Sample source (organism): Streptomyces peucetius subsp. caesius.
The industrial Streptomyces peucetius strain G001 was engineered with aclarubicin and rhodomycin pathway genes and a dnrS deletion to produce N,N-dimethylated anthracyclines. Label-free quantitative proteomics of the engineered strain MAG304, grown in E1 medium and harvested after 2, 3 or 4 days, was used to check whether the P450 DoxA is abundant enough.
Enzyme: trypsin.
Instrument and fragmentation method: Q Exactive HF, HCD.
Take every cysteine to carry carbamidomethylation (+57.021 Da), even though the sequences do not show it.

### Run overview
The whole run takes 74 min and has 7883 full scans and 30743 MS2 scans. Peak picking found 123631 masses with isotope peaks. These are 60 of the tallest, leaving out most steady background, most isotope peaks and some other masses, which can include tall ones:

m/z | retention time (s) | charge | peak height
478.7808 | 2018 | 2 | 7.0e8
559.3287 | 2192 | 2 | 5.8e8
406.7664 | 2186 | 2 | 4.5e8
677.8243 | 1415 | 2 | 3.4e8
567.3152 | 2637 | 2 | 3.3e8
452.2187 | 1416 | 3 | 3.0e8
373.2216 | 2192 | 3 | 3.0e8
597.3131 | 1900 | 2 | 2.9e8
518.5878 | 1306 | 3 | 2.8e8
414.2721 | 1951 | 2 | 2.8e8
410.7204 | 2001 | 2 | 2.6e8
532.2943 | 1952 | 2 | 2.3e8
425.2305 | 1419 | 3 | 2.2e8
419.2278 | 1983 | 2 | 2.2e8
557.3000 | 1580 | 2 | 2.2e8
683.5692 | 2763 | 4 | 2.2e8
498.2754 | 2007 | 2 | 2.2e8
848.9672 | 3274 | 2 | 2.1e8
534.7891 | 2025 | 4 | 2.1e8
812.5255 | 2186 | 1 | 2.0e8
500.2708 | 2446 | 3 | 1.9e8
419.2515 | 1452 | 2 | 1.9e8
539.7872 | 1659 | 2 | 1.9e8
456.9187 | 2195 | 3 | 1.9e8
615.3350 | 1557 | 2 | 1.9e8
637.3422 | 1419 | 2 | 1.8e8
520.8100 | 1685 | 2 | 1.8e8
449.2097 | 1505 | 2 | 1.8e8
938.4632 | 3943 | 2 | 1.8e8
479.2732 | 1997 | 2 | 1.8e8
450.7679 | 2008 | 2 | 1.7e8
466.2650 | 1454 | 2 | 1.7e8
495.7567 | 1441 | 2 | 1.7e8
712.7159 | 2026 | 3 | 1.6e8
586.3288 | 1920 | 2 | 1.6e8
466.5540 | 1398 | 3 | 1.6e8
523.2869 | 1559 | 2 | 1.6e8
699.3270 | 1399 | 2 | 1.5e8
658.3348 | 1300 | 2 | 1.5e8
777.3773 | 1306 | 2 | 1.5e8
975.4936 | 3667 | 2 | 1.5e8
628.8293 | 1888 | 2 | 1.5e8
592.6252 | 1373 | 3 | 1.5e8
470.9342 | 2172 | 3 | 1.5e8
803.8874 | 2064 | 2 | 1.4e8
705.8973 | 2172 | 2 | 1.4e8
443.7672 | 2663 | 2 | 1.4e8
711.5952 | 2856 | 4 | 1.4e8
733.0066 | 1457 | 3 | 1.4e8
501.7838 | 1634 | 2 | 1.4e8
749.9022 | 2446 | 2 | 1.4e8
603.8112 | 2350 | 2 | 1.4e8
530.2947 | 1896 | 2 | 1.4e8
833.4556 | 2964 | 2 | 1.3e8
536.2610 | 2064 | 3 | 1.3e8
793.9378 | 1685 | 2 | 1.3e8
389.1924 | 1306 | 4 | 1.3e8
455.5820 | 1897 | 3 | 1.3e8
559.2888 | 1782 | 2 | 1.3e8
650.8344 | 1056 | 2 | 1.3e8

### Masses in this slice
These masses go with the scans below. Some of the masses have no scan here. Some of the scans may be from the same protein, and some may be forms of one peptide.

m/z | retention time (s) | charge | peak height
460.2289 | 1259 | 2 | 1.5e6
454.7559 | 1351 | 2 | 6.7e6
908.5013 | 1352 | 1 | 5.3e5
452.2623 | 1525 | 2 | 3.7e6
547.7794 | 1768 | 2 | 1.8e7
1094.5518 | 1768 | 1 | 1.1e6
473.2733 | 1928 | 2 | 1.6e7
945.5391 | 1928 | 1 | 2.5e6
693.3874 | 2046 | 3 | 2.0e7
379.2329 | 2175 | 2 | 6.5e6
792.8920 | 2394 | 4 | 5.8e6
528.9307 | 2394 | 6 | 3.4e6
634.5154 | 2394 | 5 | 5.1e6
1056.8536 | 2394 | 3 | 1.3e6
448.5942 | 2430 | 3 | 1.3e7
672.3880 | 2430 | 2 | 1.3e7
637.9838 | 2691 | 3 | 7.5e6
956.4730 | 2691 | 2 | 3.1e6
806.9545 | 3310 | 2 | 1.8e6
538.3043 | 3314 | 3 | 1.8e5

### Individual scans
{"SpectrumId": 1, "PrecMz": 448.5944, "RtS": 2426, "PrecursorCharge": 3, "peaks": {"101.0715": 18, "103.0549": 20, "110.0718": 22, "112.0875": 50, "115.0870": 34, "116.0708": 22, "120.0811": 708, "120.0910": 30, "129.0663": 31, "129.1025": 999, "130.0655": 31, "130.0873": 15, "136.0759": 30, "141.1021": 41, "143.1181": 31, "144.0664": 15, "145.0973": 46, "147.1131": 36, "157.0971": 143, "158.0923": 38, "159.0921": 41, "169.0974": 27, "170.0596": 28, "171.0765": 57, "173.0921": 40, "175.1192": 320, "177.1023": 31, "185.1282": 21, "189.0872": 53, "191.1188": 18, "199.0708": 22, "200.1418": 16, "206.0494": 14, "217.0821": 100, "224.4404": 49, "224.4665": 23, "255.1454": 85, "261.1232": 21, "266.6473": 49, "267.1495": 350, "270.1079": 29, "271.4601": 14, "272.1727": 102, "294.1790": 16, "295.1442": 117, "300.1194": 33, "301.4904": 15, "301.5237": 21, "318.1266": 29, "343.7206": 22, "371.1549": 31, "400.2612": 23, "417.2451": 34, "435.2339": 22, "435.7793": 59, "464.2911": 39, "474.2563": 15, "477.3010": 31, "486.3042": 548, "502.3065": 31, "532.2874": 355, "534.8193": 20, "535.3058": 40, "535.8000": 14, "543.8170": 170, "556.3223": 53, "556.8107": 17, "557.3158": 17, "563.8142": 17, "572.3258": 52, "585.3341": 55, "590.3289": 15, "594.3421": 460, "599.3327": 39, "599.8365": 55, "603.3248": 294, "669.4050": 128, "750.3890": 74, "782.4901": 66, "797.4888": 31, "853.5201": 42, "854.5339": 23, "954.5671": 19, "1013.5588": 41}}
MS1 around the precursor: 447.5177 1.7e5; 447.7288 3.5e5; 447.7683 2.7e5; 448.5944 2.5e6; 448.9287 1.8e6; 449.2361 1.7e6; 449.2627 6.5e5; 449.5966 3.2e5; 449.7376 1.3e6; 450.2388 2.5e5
Peak identities: y1 = 175.1192, y3 = 417.2451, y5++ = 343.7206, y6++ = 400.2612, y7++ = 435.7793, y8++ = 486.3042, y9++ = 543.8170, y10++ = 594.3421, b2 = 157.0971, b11++ = 585.3341, y1-NH3 = 158.0923, y4-NH3 = 556.3223, y5-NH3 = 669.4050, y6-NH3 = 782.4901, y7-NH3 = 853.5201, y8-NH3 = 954.5671, y8-H2O++ = 477.3010, y9-NH3++ = 535.3058, a2 = 129.1025, TA-CO internal = 145.0973, TA internal = 173.0921, AI internal = 185.1282, TD-CO internal = 189.0872, TD-H2O internal = 199.0708, TD internal = 217.0821, imm(R-NH3) = 112.0875
Best match: GVTDTAIIRLER - near certain
Source protein: Multifunctional oxoglutarate decarboxylase/oxoglutarate dehydrogenase thiamine pyrophosphate-binding subunit/dihydrolipoyllysine-residue succinyltransferase subunit (OGH68_24680, A0ABY6IBF5)
Further peaks fit a co-eluting peptide: FFAPYPR [z=2] - y2 = 272.1727, b2 = 295.1442, y3 = 435.2339, y4 = 532.2874, y5 = 603.3248, y6 = 750.3890

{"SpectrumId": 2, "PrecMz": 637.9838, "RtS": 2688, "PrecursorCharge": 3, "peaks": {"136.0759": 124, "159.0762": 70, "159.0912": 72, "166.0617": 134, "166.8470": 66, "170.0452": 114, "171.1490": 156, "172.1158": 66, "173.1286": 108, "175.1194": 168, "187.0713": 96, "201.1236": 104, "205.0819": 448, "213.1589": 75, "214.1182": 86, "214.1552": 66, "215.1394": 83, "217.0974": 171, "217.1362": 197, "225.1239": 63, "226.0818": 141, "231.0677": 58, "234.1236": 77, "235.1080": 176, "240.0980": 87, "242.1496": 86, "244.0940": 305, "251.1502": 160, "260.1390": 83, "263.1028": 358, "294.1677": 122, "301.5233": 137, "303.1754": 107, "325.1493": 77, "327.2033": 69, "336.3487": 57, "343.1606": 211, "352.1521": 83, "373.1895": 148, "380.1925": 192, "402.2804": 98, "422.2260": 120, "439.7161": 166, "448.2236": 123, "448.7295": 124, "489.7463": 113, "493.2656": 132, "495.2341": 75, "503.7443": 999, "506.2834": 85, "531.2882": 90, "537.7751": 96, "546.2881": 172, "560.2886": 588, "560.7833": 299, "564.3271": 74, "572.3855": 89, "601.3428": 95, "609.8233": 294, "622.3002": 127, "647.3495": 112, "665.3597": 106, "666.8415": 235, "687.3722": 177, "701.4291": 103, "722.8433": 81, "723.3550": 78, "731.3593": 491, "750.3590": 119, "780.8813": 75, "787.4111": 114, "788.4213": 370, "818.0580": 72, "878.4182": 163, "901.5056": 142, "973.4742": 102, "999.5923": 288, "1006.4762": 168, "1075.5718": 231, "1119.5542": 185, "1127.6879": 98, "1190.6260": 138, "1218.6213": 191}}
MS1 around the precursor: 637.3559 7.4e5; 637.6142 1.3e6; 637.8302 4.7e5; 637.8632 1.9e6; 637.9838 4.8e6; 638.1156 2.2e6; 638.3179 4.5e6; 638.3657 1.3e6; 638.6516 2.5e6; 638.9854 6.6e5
Peak identities: y2 = 205.0819, y3 = 352.1521, b2 = 294.1677, b3 = 422.2260, b4 = 493.2656, b5 = 622.3002, b6 = 750.3590, b7 = 878.4182, b7++ = 439.7161, b8 = 1006.4762, b8++ = 503.7443, b9 = 1119.5542, b9++ = 560.2886, b10 = 1218.6213, b10++ = 609.8233, b11++ = 666.8415, b12++ = 731.3593, y2-H2O = 187.0713, b8-NH3++ = 495.2341, b12-NH3++ = 722.8433, VNE-H2O internal = 325.1493, LVN internal = 327.2033, VNE internal = 343.1606
Best match: RHQAEQQQLVNEVFDA - near certain
Source protein: Multifunctional oxoglutarate decarboxylase/oxoglutarate dehydrogenase thiamine pyrophosphate-binding subunit/dihydrolipoyllysine-residue succinyltransferase subunit (OGH68_24680, A0ABY6IBF5)

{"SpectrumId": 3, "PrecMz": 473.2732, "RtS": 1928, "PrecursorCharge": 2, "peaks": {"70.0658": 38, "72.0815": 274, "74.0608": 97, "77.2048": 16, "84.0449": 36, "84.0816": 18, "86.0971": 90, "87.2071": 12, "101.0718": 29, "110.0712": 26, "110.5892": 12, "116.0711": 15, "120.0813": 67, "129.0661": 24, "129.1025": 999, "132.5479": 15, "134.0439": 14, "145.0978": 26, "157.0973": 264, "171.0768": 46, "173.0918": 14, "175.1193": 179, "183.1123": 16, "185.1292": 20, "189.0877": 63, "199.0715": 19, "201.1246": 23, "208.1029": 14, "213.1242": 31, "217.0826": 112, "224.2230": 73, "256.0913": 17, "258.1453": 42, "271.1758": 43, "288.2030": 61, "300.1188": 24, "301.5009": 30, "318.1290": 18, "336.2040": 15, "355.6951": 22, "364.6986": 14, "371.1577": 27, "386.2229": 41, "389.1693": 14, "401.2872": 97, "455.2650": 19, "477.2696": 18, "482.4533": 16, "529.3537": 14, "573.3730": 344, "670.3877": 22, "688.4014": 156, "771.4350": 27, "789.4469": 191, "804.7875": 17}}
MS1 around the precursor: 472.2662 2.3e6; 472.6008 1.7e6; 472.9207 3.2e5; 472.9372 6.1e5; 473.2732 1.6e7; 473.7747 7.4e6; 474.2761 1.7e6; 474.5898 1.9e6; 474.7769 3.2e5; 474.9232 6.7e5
Peak identities: y1 = 175.1193, y2 = 288.2030, y3 = 401.2872, y5 = 573.3730, y6 = 688.4014, y7 = 789.4469, b2 = 157.0973, b3 = 258.1453, y2-NH3 = 271.1758, y6-H2O = 670.3877, y7-H2O++ = 386.2229, a2 = 129.1025, TA-CO internal = 145.0978, TA internal = 173.0918, VT-H2O internal = 183.1123, AI internal = 185.1292, TD-CO internal = 189.0877, TD-H2O internal = 199.0715, VT internal = 201.1246, TD internal = 217.0826, TDT-H2O internal = 300.1188, TDT internal = 318.1290, TDTA internal = 389.1693, imm(V) = 72.0815, imm(T) = 74.0608, imm(L/I) = 86.0971
Best match: GVTDTAIIR - near certain
Source protein: Multifunctional oxoglutarate decarboxylase/oxoglutarate dehydrogenase thiamine pyrophosphate-binding subunit/dihydrolipoyllysine-residue succinyltransferase subunit (OGH68_24680, A0ABY6IBF5)

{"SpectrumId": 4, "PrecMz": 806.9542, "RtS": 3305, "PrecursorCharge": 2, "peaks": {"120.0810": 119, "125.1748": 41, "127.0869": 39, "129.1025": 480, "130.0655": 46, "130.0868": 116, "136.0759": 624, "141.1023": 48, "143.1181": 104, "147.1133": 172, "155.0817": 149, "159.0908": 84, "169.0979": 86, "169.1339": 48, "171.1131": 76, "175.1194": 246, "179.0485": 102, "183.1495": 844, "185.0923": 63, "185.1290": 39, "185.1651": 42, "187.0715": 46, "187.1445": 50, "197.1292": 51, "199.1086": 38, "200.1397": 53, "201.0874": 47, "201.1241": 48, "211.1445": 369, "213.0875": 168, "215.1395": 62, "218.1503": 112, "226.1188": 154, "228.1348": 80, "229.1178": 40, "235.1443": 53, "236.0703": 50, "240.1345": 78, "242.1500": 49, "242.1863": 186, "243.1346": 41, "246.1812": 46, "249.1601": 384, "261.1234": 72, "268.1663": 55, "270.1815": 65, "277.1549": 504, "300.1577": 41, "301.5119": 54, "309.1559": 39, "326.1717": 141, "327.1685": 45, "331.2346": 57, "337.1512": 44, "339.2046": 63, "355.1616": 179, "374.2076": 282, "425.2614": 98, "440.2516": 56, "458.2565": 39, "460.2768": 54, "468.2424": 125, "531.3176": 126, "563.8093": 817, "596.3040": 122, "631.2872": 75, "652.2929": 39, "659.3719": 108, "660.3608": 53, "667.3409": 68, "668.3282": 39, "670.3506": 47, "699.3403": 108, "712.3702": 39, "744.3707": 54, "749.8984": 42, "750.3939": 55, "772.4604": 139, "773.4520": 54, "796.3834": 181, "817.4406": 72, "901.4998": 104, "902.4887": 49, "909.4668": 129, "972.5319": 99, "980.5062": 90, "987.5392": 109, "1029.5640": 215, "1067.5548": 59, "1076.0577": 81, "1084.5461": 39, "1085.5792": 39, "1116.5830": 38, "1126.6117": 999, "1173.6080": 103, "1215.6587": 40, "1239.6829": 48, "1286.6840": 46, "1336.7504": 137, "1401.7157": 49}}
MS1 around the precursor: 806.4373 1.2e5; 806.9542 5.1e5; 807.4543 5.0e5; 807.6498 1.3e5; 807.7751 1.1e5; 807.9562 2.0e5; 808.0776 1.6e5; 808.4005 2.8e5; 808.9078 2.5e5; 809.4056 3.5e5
Peak identities: y1 = 147.1133, y2 = 218.1503, y3 = 331.2346, y4 = 460.2768, y5 = 531.3176, y6 = 659.3719, y7 = 772.4604, y8 = 901.4998, y9 = 972.5319, y10 = 1029.5640, y11 = 1126.6117, y11++ = 563.8093, y13 = 1336.7504, b2 = 277.1549, b3 = 374.2076, y1-H2O = 129.1025, y1-NH3 = 130.0868, y2-H2O = 200.1397, y2-NH3 = 201.1241, y13-NH3++ = 660.3608, a2 = 249.1601, PG-CO internal = 127.0869, PG internal = 155.0817, PL-CO internal = 183.1495, IA internal = 185.1290, AE internal = 201.0874, PL internal = 211.1445, EL-CO internal = 215.1395, PGA internal = 226.1188, LQ internal = 242.1500, EL internal = 243.1346, YP internal = 261.1234, LPG internal = 268.1663, LPGA internal = 339.2046, PGAE internal = 355.1616, PGAEL internal = 468.2424, PGAELQ internal = 596.3040, imm(Y) = 136.0759
Best match: LYPLPGAELQAEIAK - near certain
Source protein: Multifunctional oxoglutarate decarboxylase/oxoglutarate dehydrogenase thiamine pyrophosphate-binding subunit/dihydrolipoyllysine-residue succinyltransferase subunit (OGH68_24680, A0ABY6IBF5)

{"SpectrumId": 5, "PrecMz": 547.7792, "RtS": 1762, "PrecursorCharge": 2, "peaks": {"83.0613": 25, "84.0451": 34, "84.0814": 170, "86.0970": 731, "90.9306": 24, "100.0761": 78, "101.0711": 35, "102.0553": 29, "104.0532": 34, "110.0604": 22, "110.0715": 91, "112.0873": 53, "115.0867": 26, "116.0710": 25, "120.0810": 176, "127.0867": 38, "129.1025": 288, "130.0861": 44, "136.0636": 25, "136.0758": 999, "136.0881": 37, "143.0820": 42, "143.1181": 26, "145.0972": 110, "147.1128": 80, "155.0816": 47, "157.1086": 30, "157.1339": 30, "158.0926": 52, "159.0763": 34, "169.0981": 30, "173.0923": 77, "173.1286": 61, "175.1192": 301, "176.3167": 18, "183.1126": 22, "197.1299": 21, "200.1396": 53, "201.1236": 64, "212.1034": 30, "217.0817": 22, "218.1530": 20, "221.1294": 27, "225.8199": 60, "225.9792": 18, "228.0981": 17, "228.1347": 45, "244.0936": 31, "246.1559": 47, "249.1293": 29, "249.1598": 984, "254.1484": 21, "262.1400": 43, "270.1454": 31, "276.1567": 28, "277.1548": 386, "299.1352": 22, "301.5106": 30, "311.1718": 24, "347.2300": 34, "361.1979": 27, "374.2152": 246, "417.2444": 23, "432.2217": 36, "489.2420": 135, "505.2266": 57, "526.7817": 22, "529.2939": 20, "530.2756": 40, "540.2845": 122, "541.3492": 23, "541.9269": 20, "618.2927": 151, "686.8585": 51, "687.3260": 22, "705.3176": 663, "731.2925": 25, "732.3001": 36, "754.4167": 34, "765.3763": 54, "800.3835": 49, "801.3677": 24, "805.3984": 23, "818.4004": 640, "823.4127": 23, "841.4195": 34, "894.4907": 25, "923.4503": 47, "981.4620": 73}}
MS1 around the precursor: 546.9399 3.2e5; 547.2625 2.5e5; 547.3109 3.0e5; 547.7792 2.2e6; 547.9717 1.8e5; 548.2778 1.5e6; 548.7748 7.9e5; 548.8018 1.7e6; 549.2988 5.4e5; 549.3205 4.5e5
Peak identities: y1 = 175.1192, y2 = 246.1559, y3 = 374.2152, y4 = 489.2420, y6 = 705.3176, y7 = 818.4004, y8 = 981.4620, b2 = 277.1548, y1-H2O = 157.1086, y1-NH3 = 158.0926, y7-H2O = 800.3835, y7-NH3 = 801.3677, a2 = 249.1598, LS-CO internal = 173.1286, LS-H2O internal = 183.1126, LS internal = 201.1236, SE internal = 217.0817, DQ internal = 244.0936, imm(E-H2O) = 84.0451, imm(L/I) = 86.0970, imm(Q) = 101.0711, imm(E) = 102.0553, imm(R-NH3) = 112.0873, imm(Y) = 136.0758
Best match: LYLSEDQAR - near certain
Source protein: Multifunctional oxoglutarate decarboxylase/oxoglutarate dehydrogenase thiamine pyrophosphate-binding subunit/dihydrolipoyllysine-residue succinyltransferase subunit (OGH68_24680, A0ABY6IBF5)

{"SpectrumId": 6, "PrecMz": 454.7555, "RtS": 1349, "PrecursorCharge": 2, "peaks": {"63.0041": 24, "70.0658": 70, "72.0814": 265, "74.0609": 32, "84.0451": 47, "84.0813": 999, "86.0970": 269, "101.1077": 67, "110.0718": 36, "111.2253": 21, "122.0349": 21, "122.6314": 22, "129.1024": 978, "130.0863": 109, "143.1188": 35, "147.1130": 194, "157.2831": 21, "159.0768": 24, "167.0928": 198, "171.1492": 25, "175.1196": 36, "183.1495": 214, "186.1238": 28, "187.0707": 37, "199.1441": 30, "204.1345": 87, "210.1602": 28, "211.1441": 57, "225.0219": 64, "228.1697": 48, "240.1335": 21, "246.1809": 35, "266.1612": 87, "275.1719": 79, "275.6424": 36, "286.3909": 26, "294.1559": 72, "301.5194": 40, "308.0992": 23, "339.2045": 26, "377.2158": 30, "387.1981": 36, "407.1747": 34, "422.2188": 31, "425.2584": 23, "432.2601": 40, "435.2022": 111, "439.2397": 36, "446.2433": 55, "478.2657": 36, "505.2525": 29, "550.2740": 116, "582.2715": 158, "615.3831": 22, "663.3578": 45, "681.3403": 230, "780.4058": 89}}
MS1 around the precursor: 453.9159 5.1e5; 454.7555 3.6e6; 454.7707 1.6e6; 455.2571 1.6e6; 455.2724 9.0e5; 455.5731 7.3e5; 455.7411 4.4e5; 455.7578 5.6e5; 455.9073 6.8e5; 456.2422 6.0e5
Peak identities: y1 = 147.1130, y2 = 204.1345, y3 = 275.1719, y4 = 435.2022, y5 = 582.2715, y6 = 681.3403, y7 = 780.4058, b2 = 228.1697, y1-H2O = 129.1024, y1-NH3 = 130.0863, y2-H2O = 186.1238, b2-H2O = 210.1602, b2-NH3 = 211.1441, a1 = 101.1077, precursor-NH3++ = 446.2433, VFC internal = 407.1747, imm(V) = 72.0814, imm(K-NH3) = 84.0813
Best match: KVVFCAGK - near certain
Source protein: Multifunctional oxoglutarate decarboxylase/oxoglutarate dehydrogenase thiamine pyrophosphate-binding subunit/dihydrolipoyllysine-residue succinyltransferase subunit (OGH68_24680, A0ABY6IBF5)

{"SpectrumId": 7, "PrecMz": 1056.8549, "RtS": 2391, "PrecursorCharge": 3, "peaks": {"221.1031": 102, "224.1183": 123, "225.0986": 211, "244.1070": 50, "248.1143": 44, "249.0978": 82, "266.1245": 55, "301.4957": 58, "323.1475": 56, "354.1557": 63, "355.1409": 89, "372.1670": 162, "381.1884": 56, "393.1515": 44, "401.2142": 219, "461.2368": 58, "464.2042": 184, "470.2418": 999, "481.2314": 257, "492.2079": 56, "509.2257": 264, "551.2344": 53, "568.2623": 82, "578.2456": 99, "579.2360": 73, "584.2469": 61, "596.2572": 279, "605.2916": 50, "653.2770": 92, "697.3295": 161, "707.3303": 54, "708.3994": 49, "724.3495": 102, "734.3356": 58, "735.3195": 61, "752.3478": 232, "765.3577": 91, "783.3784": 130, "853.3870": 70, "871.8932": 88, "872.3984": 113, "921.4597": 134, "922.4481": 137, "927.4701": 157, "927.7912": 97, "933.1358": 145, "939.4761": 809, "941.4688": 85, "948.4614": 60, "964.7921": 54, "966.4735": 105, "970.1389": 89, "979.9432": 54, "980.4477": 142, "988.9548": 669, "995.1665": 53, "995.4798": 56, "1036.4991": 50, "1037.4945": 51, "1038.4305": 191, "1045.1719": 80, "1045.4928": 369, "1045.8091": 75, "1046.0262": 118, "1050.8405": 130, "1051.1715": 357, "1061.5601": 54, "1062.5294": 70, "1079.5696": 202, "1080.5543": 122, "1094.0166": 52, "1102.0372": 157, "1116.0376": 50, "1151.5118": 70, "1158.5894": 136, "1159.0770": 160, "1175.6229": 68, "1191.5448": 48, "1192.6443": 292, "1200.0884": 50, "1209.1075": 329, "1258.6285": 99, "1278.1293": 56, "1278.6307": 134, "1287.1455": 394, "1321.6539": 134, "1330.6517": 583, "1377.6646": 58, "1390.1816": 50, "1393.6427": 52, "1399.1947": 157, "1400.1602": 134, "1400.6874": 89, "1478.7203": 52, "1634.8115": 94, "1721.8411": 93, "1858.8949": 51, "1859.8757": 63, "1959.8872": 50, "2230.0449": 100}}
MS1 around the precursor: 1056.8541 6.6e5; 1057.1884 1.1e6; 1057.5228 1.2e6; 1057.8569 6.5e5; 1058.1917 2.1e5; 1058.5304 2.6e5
Peak identities: y3 = 401.2142, y8 = 939.4761, y8++ = 470.2418, y13 = 1393.6427, y13++ = 697.3295, y16++ = 871.8932, y18++ = 988.9548, y19++ = 1045.4928, y20++ = 1102.0372, y21++ = 1158.5894, y22++ = 1209.1075, y23++ = 1258.6285, y24++ = 1287.1455, y25++ = 1330.6517, y26++ = 1399.1947, y26+++ = 933.1358, b2 = 244.1070, b3 = 372.1670, b4 = 509.2257, b5 = 596.2572, b6 = 653.2770, b7 = 752.3478, b8 = 853.3870, b9 = 966.4735, b10 = 1079.5696, b11 = 1192.6443, b21 = 2230.0449, y8-H2O = 921.4597, y8-NH3 = 922.4481, y8-H2O++ = 461.2368, y9-H2O = 1036.4991, y11-NH3 = 1191.5448, y18-NH3 = 1959.8872, y18-H2O++ = 979.9432, y18-NH3++ = 980.4477, y22-H2O++ = 1200.0884, y24-H2O++ = 1278.1293, y24-NH3++ = 1278.6307, y25-H2O++ = 1321.6539, y26-H2O++ = 1390.1816, b3-H2O = 354.1557, b3-NH3 = 355.1409, b5-H2O = 578.2456, b5-NH3 = 579.2360, b7-H2O = 734.3356, b7-NH3 = 735.3195, b9-H2O = 948.4614, b10-H2O = 1061.5601, b10-NH3 = 1062.5294, b11-NH3 = 1175.6229, a4 = 481.2314, a5 = 568.2623, a7 = 724.3495, precursor-H2O+++ = 1050.8405, precursor-NH3+++ = 1051.1715, HS internal = 225.0986, QH internal = 266.1245, GQH internal = 323.1475, HSGV internal = 381.1884, PHGYE internal = 584.2469, y16++ isotope = 872.3984, y9-H2O isotope = 1037.4945
Best match: WGQHSGVTLLLPHGYEGQGPDHSSARPER - near certain
Source protein: Multifunctional oxoglutarate decarboxylase/oxoglutarate dehydrogenase thiamine pyrophosphate-binding subunit/dihydrolipoyllysine-residue succinyltransferase subunit (OGH68_24680, A0ABY6IBF5)

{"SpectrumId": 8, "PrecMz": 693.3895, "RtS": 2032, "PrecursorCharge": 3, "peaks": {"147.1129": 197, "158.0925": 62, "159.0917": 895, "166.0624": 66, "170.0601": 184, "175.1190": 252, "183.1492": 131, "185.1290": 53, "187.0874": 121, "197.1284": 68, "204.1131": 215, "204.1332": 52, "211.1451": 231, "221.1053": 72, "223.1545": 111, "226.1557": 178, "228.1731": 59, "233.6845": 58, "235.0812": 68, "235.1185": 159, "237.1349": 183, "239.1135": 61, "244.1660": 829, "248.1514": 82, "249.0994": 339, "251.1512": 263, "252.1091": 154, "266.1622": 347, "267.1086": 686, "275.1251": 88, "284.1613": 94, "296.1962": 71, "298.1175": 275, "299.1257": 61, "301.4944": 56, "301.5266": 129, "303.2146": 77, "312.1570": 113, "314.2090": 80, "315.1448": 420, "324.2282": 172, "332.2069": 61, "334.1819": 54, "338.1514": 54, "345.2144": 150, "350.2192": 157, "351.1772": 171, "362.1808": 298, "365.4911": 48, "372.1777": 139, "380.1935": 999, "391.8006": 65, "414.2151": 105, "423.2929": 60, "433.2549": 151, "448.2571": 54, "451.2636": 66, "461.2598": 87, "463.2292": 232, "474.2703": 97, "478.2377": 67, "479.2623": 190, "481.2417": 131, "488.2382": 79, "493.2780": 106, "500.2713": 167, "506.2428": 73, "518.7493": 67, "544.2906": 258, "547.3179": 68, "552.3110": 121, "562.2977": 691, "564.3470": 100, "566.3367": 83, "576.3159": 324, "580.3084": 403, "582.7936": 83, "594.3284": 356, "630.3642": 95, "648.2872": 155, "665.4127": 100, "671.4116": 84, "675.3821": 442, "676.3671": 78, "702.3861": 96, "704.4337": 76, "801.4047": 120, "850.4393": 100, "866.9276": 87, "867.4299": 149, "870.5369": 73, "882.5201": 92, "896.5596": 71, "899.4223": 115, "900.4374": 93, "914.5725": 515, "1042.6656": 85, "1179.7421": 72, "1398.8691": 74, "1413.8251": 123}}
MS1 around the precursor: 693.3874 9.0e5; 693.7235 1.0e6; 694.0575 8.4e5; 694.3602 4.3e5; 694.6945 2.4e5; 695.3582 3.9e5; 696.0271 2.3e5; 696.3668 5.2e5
Peak identities: y1 = 147.1129, y2 = 244.1660, y3 = 345.2144, y6 = 704.4337, y8 = 914.5725, y9 = 1042.6656, y10 = 1179.7421, y12 = 1413.8251, y15++ = 882.5201, b2 = 315.1448, b3 = 414.2151, b7 = 899.4223, b8++ = 518.7493, b9++ = 582.7936, y2-H2O = 226.1557, y4-H2O = 474.2703, y8-H2O = 896.5596, b2-NH3 = 298.1175, b5-NH3 = 648.2872, PLI internal = 324.2282, VHN internal = 351.1772, PHH internal = 372.1777, PHHK internal = 500.2713, PLIVFT internal = 671.4116, imm(W) = 159.0917
Best match: WQVHNPHHKPLIVFTPK - near certain
Source protein: Multifunctional oxoglutarate decarboxylase/oxoglutarate dehydrogenase thiamine pyrophosphate-binding subunit/dihydrolipoyllysine-residue succinyltransferase subunit (OGH68_24680, A0ABY6IBF5)

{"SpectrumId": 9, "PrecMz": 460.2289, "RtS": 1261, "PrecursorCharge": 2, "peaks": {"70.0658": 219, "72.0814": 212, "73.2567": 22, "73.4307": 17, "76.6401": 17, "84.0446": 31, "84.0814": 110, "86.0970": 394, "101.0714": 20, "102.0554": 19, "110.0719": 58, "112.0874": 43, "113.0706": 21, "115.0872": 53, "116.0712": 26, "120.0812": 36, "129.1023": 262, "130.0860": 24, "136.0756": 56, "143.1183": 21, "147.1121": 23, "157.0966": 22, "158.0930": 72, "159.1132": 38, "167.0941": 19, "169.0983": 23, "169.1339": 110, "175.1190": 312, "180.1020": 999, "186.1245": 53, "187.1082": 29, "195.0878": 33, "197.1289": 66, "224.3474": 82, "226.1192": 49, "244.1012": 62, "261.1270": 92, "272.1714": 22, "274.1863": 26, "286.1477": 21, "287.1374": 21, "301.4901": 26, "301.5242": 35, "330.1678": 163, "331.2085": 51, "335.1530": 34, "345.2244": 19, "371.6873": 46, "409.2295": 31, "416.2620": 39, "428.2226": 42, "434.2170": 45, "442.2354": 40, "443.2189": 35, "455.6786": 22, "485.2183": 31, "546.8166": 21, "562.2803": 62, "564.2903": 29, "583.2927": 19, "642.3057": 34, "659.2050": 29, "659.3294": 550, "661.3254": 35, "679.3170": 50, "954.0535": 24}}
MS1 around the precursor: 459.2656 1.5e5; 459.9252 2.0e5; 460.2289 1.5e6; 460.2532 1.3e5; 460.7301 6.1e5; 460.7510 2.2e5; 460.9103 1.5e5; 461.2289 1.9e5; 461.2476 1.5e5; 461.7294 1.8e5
Peak identities: y1 = 175.1190, y3 = 434.2170, y4 = 562.2803, y5 = 659.3294, y5++ = 330.1678, b2 = 261.1270, y1-NH3 = 158.0930, y2-NH3 = 286.1477, y5-NH3 = 642.3057, b2-CH4SO = 197.1289, PQMQ internal = 485.2183, imm(P) = 70.0658, imm(Q-NH3) = 84.0446, imm(L/I) = 86.0970, imm(Q) = 101.0714, imm(R-NH3) = 112.0874
Best match: LM(+15.99)PQMQR - very likely
Source protein: Multifunctional oxoglutarate decarboxylase/oxoglutarate dehydrogenase thiamine pyrophosphate-binding subunit/dihydrolipoyllysine-residue succinyltransferase subunit (OGH68_24680, A0ABY6IBF5)

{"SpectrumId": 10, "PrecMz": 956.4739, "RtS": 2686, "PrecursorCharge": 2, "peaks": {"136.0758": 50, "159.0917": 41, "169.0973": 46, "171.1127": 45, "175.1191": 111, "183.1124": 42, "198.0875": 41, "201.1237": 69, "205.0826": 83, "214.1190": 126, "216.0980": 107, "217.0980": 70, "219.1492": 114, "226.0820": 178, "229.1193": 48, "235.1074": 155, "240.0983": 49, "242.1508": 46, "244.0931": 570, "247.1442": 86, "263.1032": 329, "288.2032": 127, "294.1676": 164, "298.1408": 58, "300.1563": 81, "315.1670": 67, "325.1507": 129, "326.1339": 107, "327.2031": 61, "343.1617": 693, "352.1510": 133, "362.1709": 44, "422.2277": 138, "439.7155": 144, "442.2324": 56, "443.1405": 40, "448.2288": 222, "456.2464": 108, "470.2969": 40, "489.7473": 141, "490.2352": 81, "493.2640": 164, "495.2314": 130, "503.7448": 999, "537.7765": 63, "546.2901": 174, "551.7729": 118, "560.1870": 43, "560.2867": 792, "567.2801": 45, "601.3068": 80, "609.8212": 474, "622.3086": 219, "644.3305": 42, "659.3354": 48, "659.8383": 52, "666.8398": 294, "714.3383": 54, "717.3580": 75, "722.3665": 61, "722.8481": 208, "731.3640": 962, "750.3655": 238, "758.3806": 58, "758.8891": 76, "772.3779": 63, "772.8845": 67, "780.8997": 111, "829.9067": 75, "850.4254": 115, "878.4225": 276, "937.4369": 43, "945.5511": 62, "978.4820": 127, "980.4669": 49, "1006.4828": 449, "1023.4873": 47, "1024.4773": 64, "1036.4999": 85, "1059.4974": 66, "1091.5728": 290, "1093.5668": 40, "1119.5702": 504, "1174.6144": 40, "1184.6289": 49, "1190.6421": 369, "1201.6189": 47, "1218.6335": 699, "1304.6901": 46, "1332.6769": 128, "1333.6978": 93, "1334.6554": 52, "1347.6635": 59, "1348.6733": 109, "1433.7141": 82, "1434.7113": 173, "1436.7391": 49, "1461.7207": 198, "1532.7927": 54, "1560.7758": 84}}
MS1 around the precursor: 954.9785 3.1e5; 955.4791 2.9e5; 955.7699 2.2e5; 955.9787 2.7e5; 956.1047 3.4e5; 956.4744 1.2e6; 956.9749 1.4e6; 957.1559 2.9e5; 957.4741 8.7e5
Same neutral mass as scan 2, in a different charge state and at about the same time. Recurring here: that scan's b9, b9++, b10, b10++, b11++, b12++, y2 and y3.
Peak identities: y2 = 205.0826, y3 = 352.1510, b2 = 294.1676, b3 = 422.2277, b4 = 493.2640, b5 = 622.3086, b6 = 750.3655, b7 = 878.4225, b8 = 1006.4828, b8++ = 503.7448, b9 = 1119.5702, b9++ = 560.2867, b10 = 1218.6335, b10++ = 609.8212, b11 = 1332.6769, b11++ = 666.8398, b12 = 1461.7207, b12++ = 731.3640, b13 = 1560.7758, b13++ = 780.8997, b8-NH3++ = 495.2314, b9-NH3++ = 551.7729, b10-NH3 = 1201.6189, b10-NH3++ = 601.3068, b12-NH3++ = 722.8481, b13-NH3++ = 772.3779, a6 = 722.3665, a7 = 850.4254, a8 = 978.4820, a9 = 1091.5728, a10 = 1190.6421, a11 = 1304.6901, a13 = 1532.7927, EV-CO internal = 201.1237, VN internal = 214.1190, NE-CO internal = 216.0980, VF-CO internal = 219.1492, NE-H2O internal = 226.0820, EV internal = 229.1193, FD-CO internal = 235.1074, QL internal = 242.1508, NE internal = 244.0931, VF internal = 247.1442, FD internal = 263.1032, VNE-H2O internal = 325.1507, LVN internal = 327.2031, VNE internal = 343.1617, VFD internal = 362.1709, VNEV internal = 442.2324, LVNE internal = 456.2464, b13-NH3++ isotope = 772.8845
Best match: RHQAEQQQLVNEVFDA - near certain
Source protein: Multifunctional oxoglutarate decarboxylase/oxoglutarate dehydrogenase thiamine pyrophosphate-binding subunit/dihydrolipoyllysine-residue succinyltransferase subunit (OGH68_24680, A0ABY6IBF5)

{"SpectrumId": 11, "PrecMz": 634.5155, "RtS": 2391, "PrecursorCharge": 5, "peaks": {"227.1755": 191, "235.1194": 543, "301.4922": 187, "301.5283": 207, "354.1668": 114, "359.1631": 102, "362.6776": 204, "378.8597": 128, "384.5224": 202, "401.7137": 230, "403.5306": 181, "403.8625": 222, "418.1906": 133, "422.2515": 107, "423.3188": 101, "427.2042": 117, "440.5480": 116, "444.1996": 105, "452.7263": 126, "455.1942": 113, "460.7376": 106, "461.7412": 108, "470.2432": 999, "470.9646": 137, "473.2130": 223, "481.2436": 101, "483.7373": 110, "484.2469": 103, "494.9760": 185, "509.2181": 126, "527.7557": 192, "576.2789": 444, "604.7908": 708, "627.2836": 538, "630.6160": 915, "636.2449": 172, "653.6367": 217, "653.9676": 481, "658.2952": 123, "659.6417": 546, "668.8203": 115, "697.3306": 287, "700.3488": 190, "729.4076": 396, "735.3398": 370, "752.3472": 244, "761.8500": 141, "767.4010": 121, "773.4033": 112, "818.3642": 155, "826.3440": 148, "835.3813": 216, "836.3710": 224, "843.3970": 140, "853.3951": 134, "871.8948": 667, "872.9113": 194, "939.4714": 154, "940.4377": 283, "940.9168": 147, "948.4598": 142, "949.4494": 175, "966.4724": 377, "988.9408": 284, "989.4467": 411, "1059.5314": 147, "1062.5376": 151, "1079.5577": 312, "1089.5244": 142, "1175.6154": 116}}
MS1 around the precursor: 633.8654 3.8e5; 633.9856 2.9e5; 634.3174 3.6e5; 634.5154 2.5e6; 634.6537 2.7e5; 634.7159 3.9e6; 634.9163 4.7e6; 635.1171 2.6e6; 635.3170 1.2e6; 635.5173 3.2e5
Same neutral mass as scan 7, in a different charge state and at about the same time. Shared peaks include scan 7's b8, b9, b10, y8, y8++, y13++, y16++ and y18++.
Peak identities: y7++ = 401.7137, y8 = 939.4714, y8++ = 470.2432, y9++ = 527.7557, y10++ = 576.2789, y10+++ = 384.5224, y11++ = 604.7908, y11+++ = 403.5306, y12++ = 668.8203, y13++ = 697.3306, y14++ = 761.8500, y15++ = 843.3970, y16++ = 871.8948, y17++ = 940.4377, y17+++ = 627.2836, y18++ = 988.9408, y18+++ = 659.6417, b4 = 509.2181, b7 = 752.3472, b8 = 853.3951, b8++ = 427.2042, b9 = 966.4724, b9++ = 483.7373, b10 = 1079.5577, b6-NH3 = 636.2449, b8-H2O = 835.3813, b8-NH3 = 836.3710, b8-H2O++ = 418.1906, b9-H2O = 948.4598, b9-NH3 = 949.4494, b10-NH3 = 1062.5376, b11-NH3 = 1175.6154, LL internal = 227.1755, PH internal = 235.1194, y11+++ isotope = 403.8625, y18++ isotope = 989.4467
Best match: WGQHSGVTLLLPHGYEGQGPDHSSARPER - near certain
Source protein: Multifunctional oxoglutarate decarboxylase/oxoglutarate dehydrogenase thiamine pyrophosphate-binding subunit/dihydrolipoyllysine-residue succinyltransferase subunit (OGH68_24680, A0ABY6IBF5)

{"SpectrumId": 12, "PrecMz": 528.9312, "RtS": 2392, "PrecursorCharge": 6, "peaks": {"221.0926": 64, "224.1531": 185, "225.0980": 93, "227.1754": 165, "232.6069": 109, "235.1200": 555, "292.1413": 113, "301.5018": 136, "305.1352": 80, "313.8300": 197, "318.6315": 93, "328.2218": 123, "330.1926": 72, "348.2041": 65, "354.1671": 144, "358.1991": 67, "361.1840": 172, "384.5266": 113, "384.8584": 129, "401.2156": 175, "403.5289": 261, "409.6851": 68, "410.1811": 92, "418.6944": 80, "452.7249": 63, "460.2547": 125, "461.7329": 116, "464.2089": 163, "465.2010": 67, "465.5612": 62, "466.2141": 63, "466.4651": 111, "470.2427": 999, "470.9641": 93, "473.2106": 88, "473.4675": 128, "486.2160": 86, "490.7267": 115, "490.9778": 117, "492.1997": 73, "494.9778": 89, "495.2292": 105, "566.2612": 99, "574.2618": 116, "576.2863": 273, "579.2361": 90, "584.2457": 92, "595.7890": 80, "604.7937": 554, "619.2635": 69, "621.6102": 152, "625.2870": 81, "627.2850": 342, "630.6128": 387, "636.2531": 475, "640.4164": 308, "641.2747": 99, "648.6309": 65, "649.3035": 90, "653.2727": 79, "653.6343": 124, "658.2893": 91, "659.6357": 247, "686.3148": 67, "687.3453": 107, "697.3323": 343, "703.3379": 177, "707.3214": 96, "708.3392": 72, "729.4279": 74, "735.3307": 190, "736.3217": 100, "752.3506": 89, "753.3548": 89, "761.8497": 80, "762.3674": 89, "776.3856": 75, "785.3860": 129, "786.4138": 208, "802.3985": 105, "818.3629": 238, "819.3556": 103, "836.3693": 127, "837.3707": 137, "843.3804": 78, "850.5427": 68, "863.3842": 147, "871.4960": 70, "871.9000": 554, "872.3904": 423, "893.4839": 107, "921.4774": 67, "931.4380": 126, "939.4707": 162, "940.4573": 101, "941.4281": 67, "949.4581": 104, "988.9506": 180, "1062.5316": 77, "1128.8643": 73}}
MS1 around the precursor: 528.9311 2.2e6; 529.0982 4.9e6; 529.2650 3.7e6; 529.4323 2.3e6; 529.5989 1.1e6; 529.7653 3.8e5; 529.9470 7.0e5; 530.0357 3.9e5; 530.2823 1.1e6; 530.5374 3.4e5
Same neutral mass as scan 7, in a different charge state and at about the same time. The peaks in common include scan 7's b6, b7, y3, y8, y8++, y13++, y16++ and y18++.
Peak identities: y3 = 401.2156, y6++ = 358.1991, y8 = 939.4707, y8++ = 470.2427, y8+++ = 313.8300, y10++ = 576.2863, y10+++ = 384.5266, y11++ = 604.7937, y11+++ = 403.5289, y13++ = 697.3323, y14++ = 761.8497, y15++ = 843.3804, y16++ = 871.9000, y17+++ = 627.2850, y18++ = 988.9506, y18+++ = 659.6357, b6 = 653.2727, b7 = 752.3506, y7-NH3 = 785.3860, y8-H2O = 921.4774, y8-NH3++ = 461.7329, y11-H2O++ = 595.7890, y14-NH3++ = 753.3548, y16-NH3++ = 863.3842, y17-H2O++ = 931.4380, b4-NH3 = 492.1997, b5-NH3 = 579.2361, b6-NH3 = 636.2531, b6-NH3++ = 318.6315, b7-NH3 = 735.3307, b8-NH3 = 836.3693, b8-NH3++ = 418.6944, b9-NH3 = 949.4581, b10-NH3 = 1062.5316, a6 = 625.2870, GY internal = 221.0926, HS internal = 225.0980, LL internal = 227.1754, PH internal = 235.1200, PHG internal = 292.1413, TLL internal = 328.2218, LPH internal = 348.2041, GQHS internal = 410.1811, PHGYE internal = 584.2457, y10+++ isotope = 384.8584, b8-NH3 isotope = 837.3707
Best match: WGQHSGVTLLLPHGYEGQGPDHSSARPER - very likely
Source protein: Multifunctional oxoglutarate decarboxylase/oxoglutarate dehydrogenase thiamine pyrophosphate-binding subunit/dihydrolipoyllysine-residue succinyltransferase subunit (OGH68_24680, A0ABY6IBF5)

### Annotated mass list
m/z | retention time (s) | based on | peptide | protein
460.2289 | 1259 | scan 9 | LM(+15.99)PQMQR | Multifunctional oxoglutarate decarboxylase/oxoglutarate dehydrogenase thiamine pyrophosphate-binding subunit/dihydrolipoyllysine-residue succinyltransferase subunit (A0ABY6IBF5)
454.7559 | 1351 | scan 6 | KVVFCAGK | Multifunctional oxoglutarate decarboxylase/oxoglutarate dehydrogenase thiamine pyrophosphate-binding subunit/dihydrolipoyllysine-residue succinyltransferase subunit (A0ABY6IBF5)
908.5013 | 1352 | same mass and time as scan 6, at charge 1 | KVVFCAGK | Multifunctional oxoglutarate decarboxylase/oxoglutarate dehydrogenase thiamine pyrophosphate-binding subunit/dihydrolipoyllysine-residue succinyltransferase subunit (A0ABY6IBF5)
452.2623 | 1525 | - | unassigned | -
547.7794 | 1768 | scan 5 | LYLSEDQAR | Multifunctional oxoglutarate decarboxylase/oxoglutarate dehydrogenase thiamine pyrophosphate-binding subunit/dihydrolipoyllysine-residue succinyltransferase subunit (A0ABY6IBF5)
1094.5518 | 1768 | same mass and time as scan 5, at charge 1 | LYLSEDQAR | Multifunctional oxoglutarate decarboxylase/oxoglutarate dehydrogenase thiamine pyrophosphate-binding subunit/dihydrolipoyllysine-residue succinyltransferase subunit (A0ABY6IBF5)
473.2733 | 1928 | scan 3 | GVTDTAIIR | Multifunctional oxoglutarate decarboxylase/oxoglutarate dehydrogenase thiamine pyrophosphate-binding subunit/dihydrolipoyllysine-residue succinyltransferase subunit (A0ABY6IBF5)
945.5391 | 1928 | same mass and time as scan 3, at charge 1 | GVTDTAIIR | Multifunctional oxoglutarate decarboxylase/oxoglutarate dehydrogenase thiamine pyrophosphate-binding subunit/dihydrolipoyllysine-residue succinyltransferase subunit (A0ABY6IBF5)
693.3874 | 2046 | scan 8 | WQVHNPHHKPLIVFTPK | Multifunctional oxoglutarate decarboxylase/oxoglutarate dehydrogenase thiamine pyrophosphate-binding subunit/dihydrolipoyllysine-residue succinyltransferase subunit (A0ABY6IBF5)
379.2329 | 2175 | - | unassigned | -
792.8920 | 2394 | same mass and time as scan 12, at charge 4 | WGQHSGVTLLLPHGYEGQGPDHSSARPER | Multifunctional oxoglutarate decarboxylase/oxoglutarate dehydrogenase thiamine pyrophosphate-binding subunit/dihydrolipoyllysine-residue succinyltransferase subunit (A0ABY6IBF5)
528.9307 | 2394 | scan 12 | WGQHSGVTLLLPHGYEGQGPDHSSARPER | Multifunctional oxoglutarate decarboxylase/oxoglutarate dehydrogenase thiamine pyrophosphate-binding subunit/dihydrolipoyllysine-residue succinyltransferase subunit (A0ABY6IBF5)
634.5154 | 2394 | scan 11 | WGQHSGVTLLLPHGYEGQGPDHSSARPER | Multifunctional oxoglutarate decarboxylase/oxoglutarate dehydrogenase thiamine pyrophosphate-binding subunit/dihydrolipoyllysine-residue succinyltransferase subunit (A0ABY6IBF5)
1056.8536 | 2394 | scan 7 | WGQHSGVTLLLPHGYEGQGPDHSSARPER | Multifunctional oxoglutarate decarboxylase/oxoglutarate dehydrogenase thiamine pyrophosphate-binding subunit/dihydrolipoyllysine-residue succinyltransferase subunit (A0ABY6IBF5)
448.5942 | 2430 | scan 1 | GVTDTAIIRLER | Multifunctional oxoglutarate decarboxylase/oxoglutarate dehydrogenase thiamine pyrophosphate-binding subunit/dihydrolipoyllysine-residue succinyltransferase subunit (A0ABY6IBF5)
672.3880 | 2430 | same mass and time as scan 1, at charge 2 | GVTDTAIIRLER | Multifunctional oxoglutarate decarboxylase/oxoglutarate dehydrogenase thiamine pyrophosphate-binding subunit/dihydrolipoyllysine-residue succinyltransferase subunit (A0ABY6IBF5)
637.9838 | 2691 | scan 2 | RHQAEQQQLVNEVFDA | Multifunctional oxoglutarate decarboxylase/oxoglutarate dehydrogenase thiamine pyrophosphate-binding subunit/dihydrolipoyllysine-residue succinyltransferase subunit (A0ABY6IBF5)
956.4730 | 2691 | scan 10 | RHQAEQQQLVNEVFDA | Multifunctional oxoglutarate decarboxylase/oxoglutarate dehydrogenase thiamine pyrophosphate-binding subunit/dihydrolipoyllysine-residue succinyltransferase subunit (A0ABY6IBF5)
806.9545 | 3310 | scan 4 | LYPLPGAELQAEIAK | Multifunctional oxoglutarate decarboxylase/oxoglutarate dehydrogenase thiamine pyrophosphate-binding subunit/dihydrolipoyllysine-residue succinyltransferase subunit (A0ABY6IBF5)
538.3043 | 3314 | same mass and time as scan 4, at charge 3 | LYPLPGAELQAEIAK | Multifunctional oxoglutarate decarboxylase/oxoglutarate dehydrogenase thiamine pyrophosphate-binding subunit/dihydrolipoyllysine-residue succinyltransferase subunit (A0ABY6IBF5)

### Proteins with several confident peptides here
- Scans 1, 2, 3, 4, 5, 6, 7, 8, 9, 10, 11 and 12: 9 peptides of Multifunctional oxoglutarate decarboxylase/oxoglutarate dehydrogenase thiamine pyrophosphate-binding subunit/dihydrolipoyllysine-residue succinyltransferase subunit (OGH68_24680, A0ABY6IBF5). These scans cover residues 897-903, 965-973, 1030-1058, 1085-1101, 1137-1144, 1157-1183 and 1246-1261 of its 1261 residues.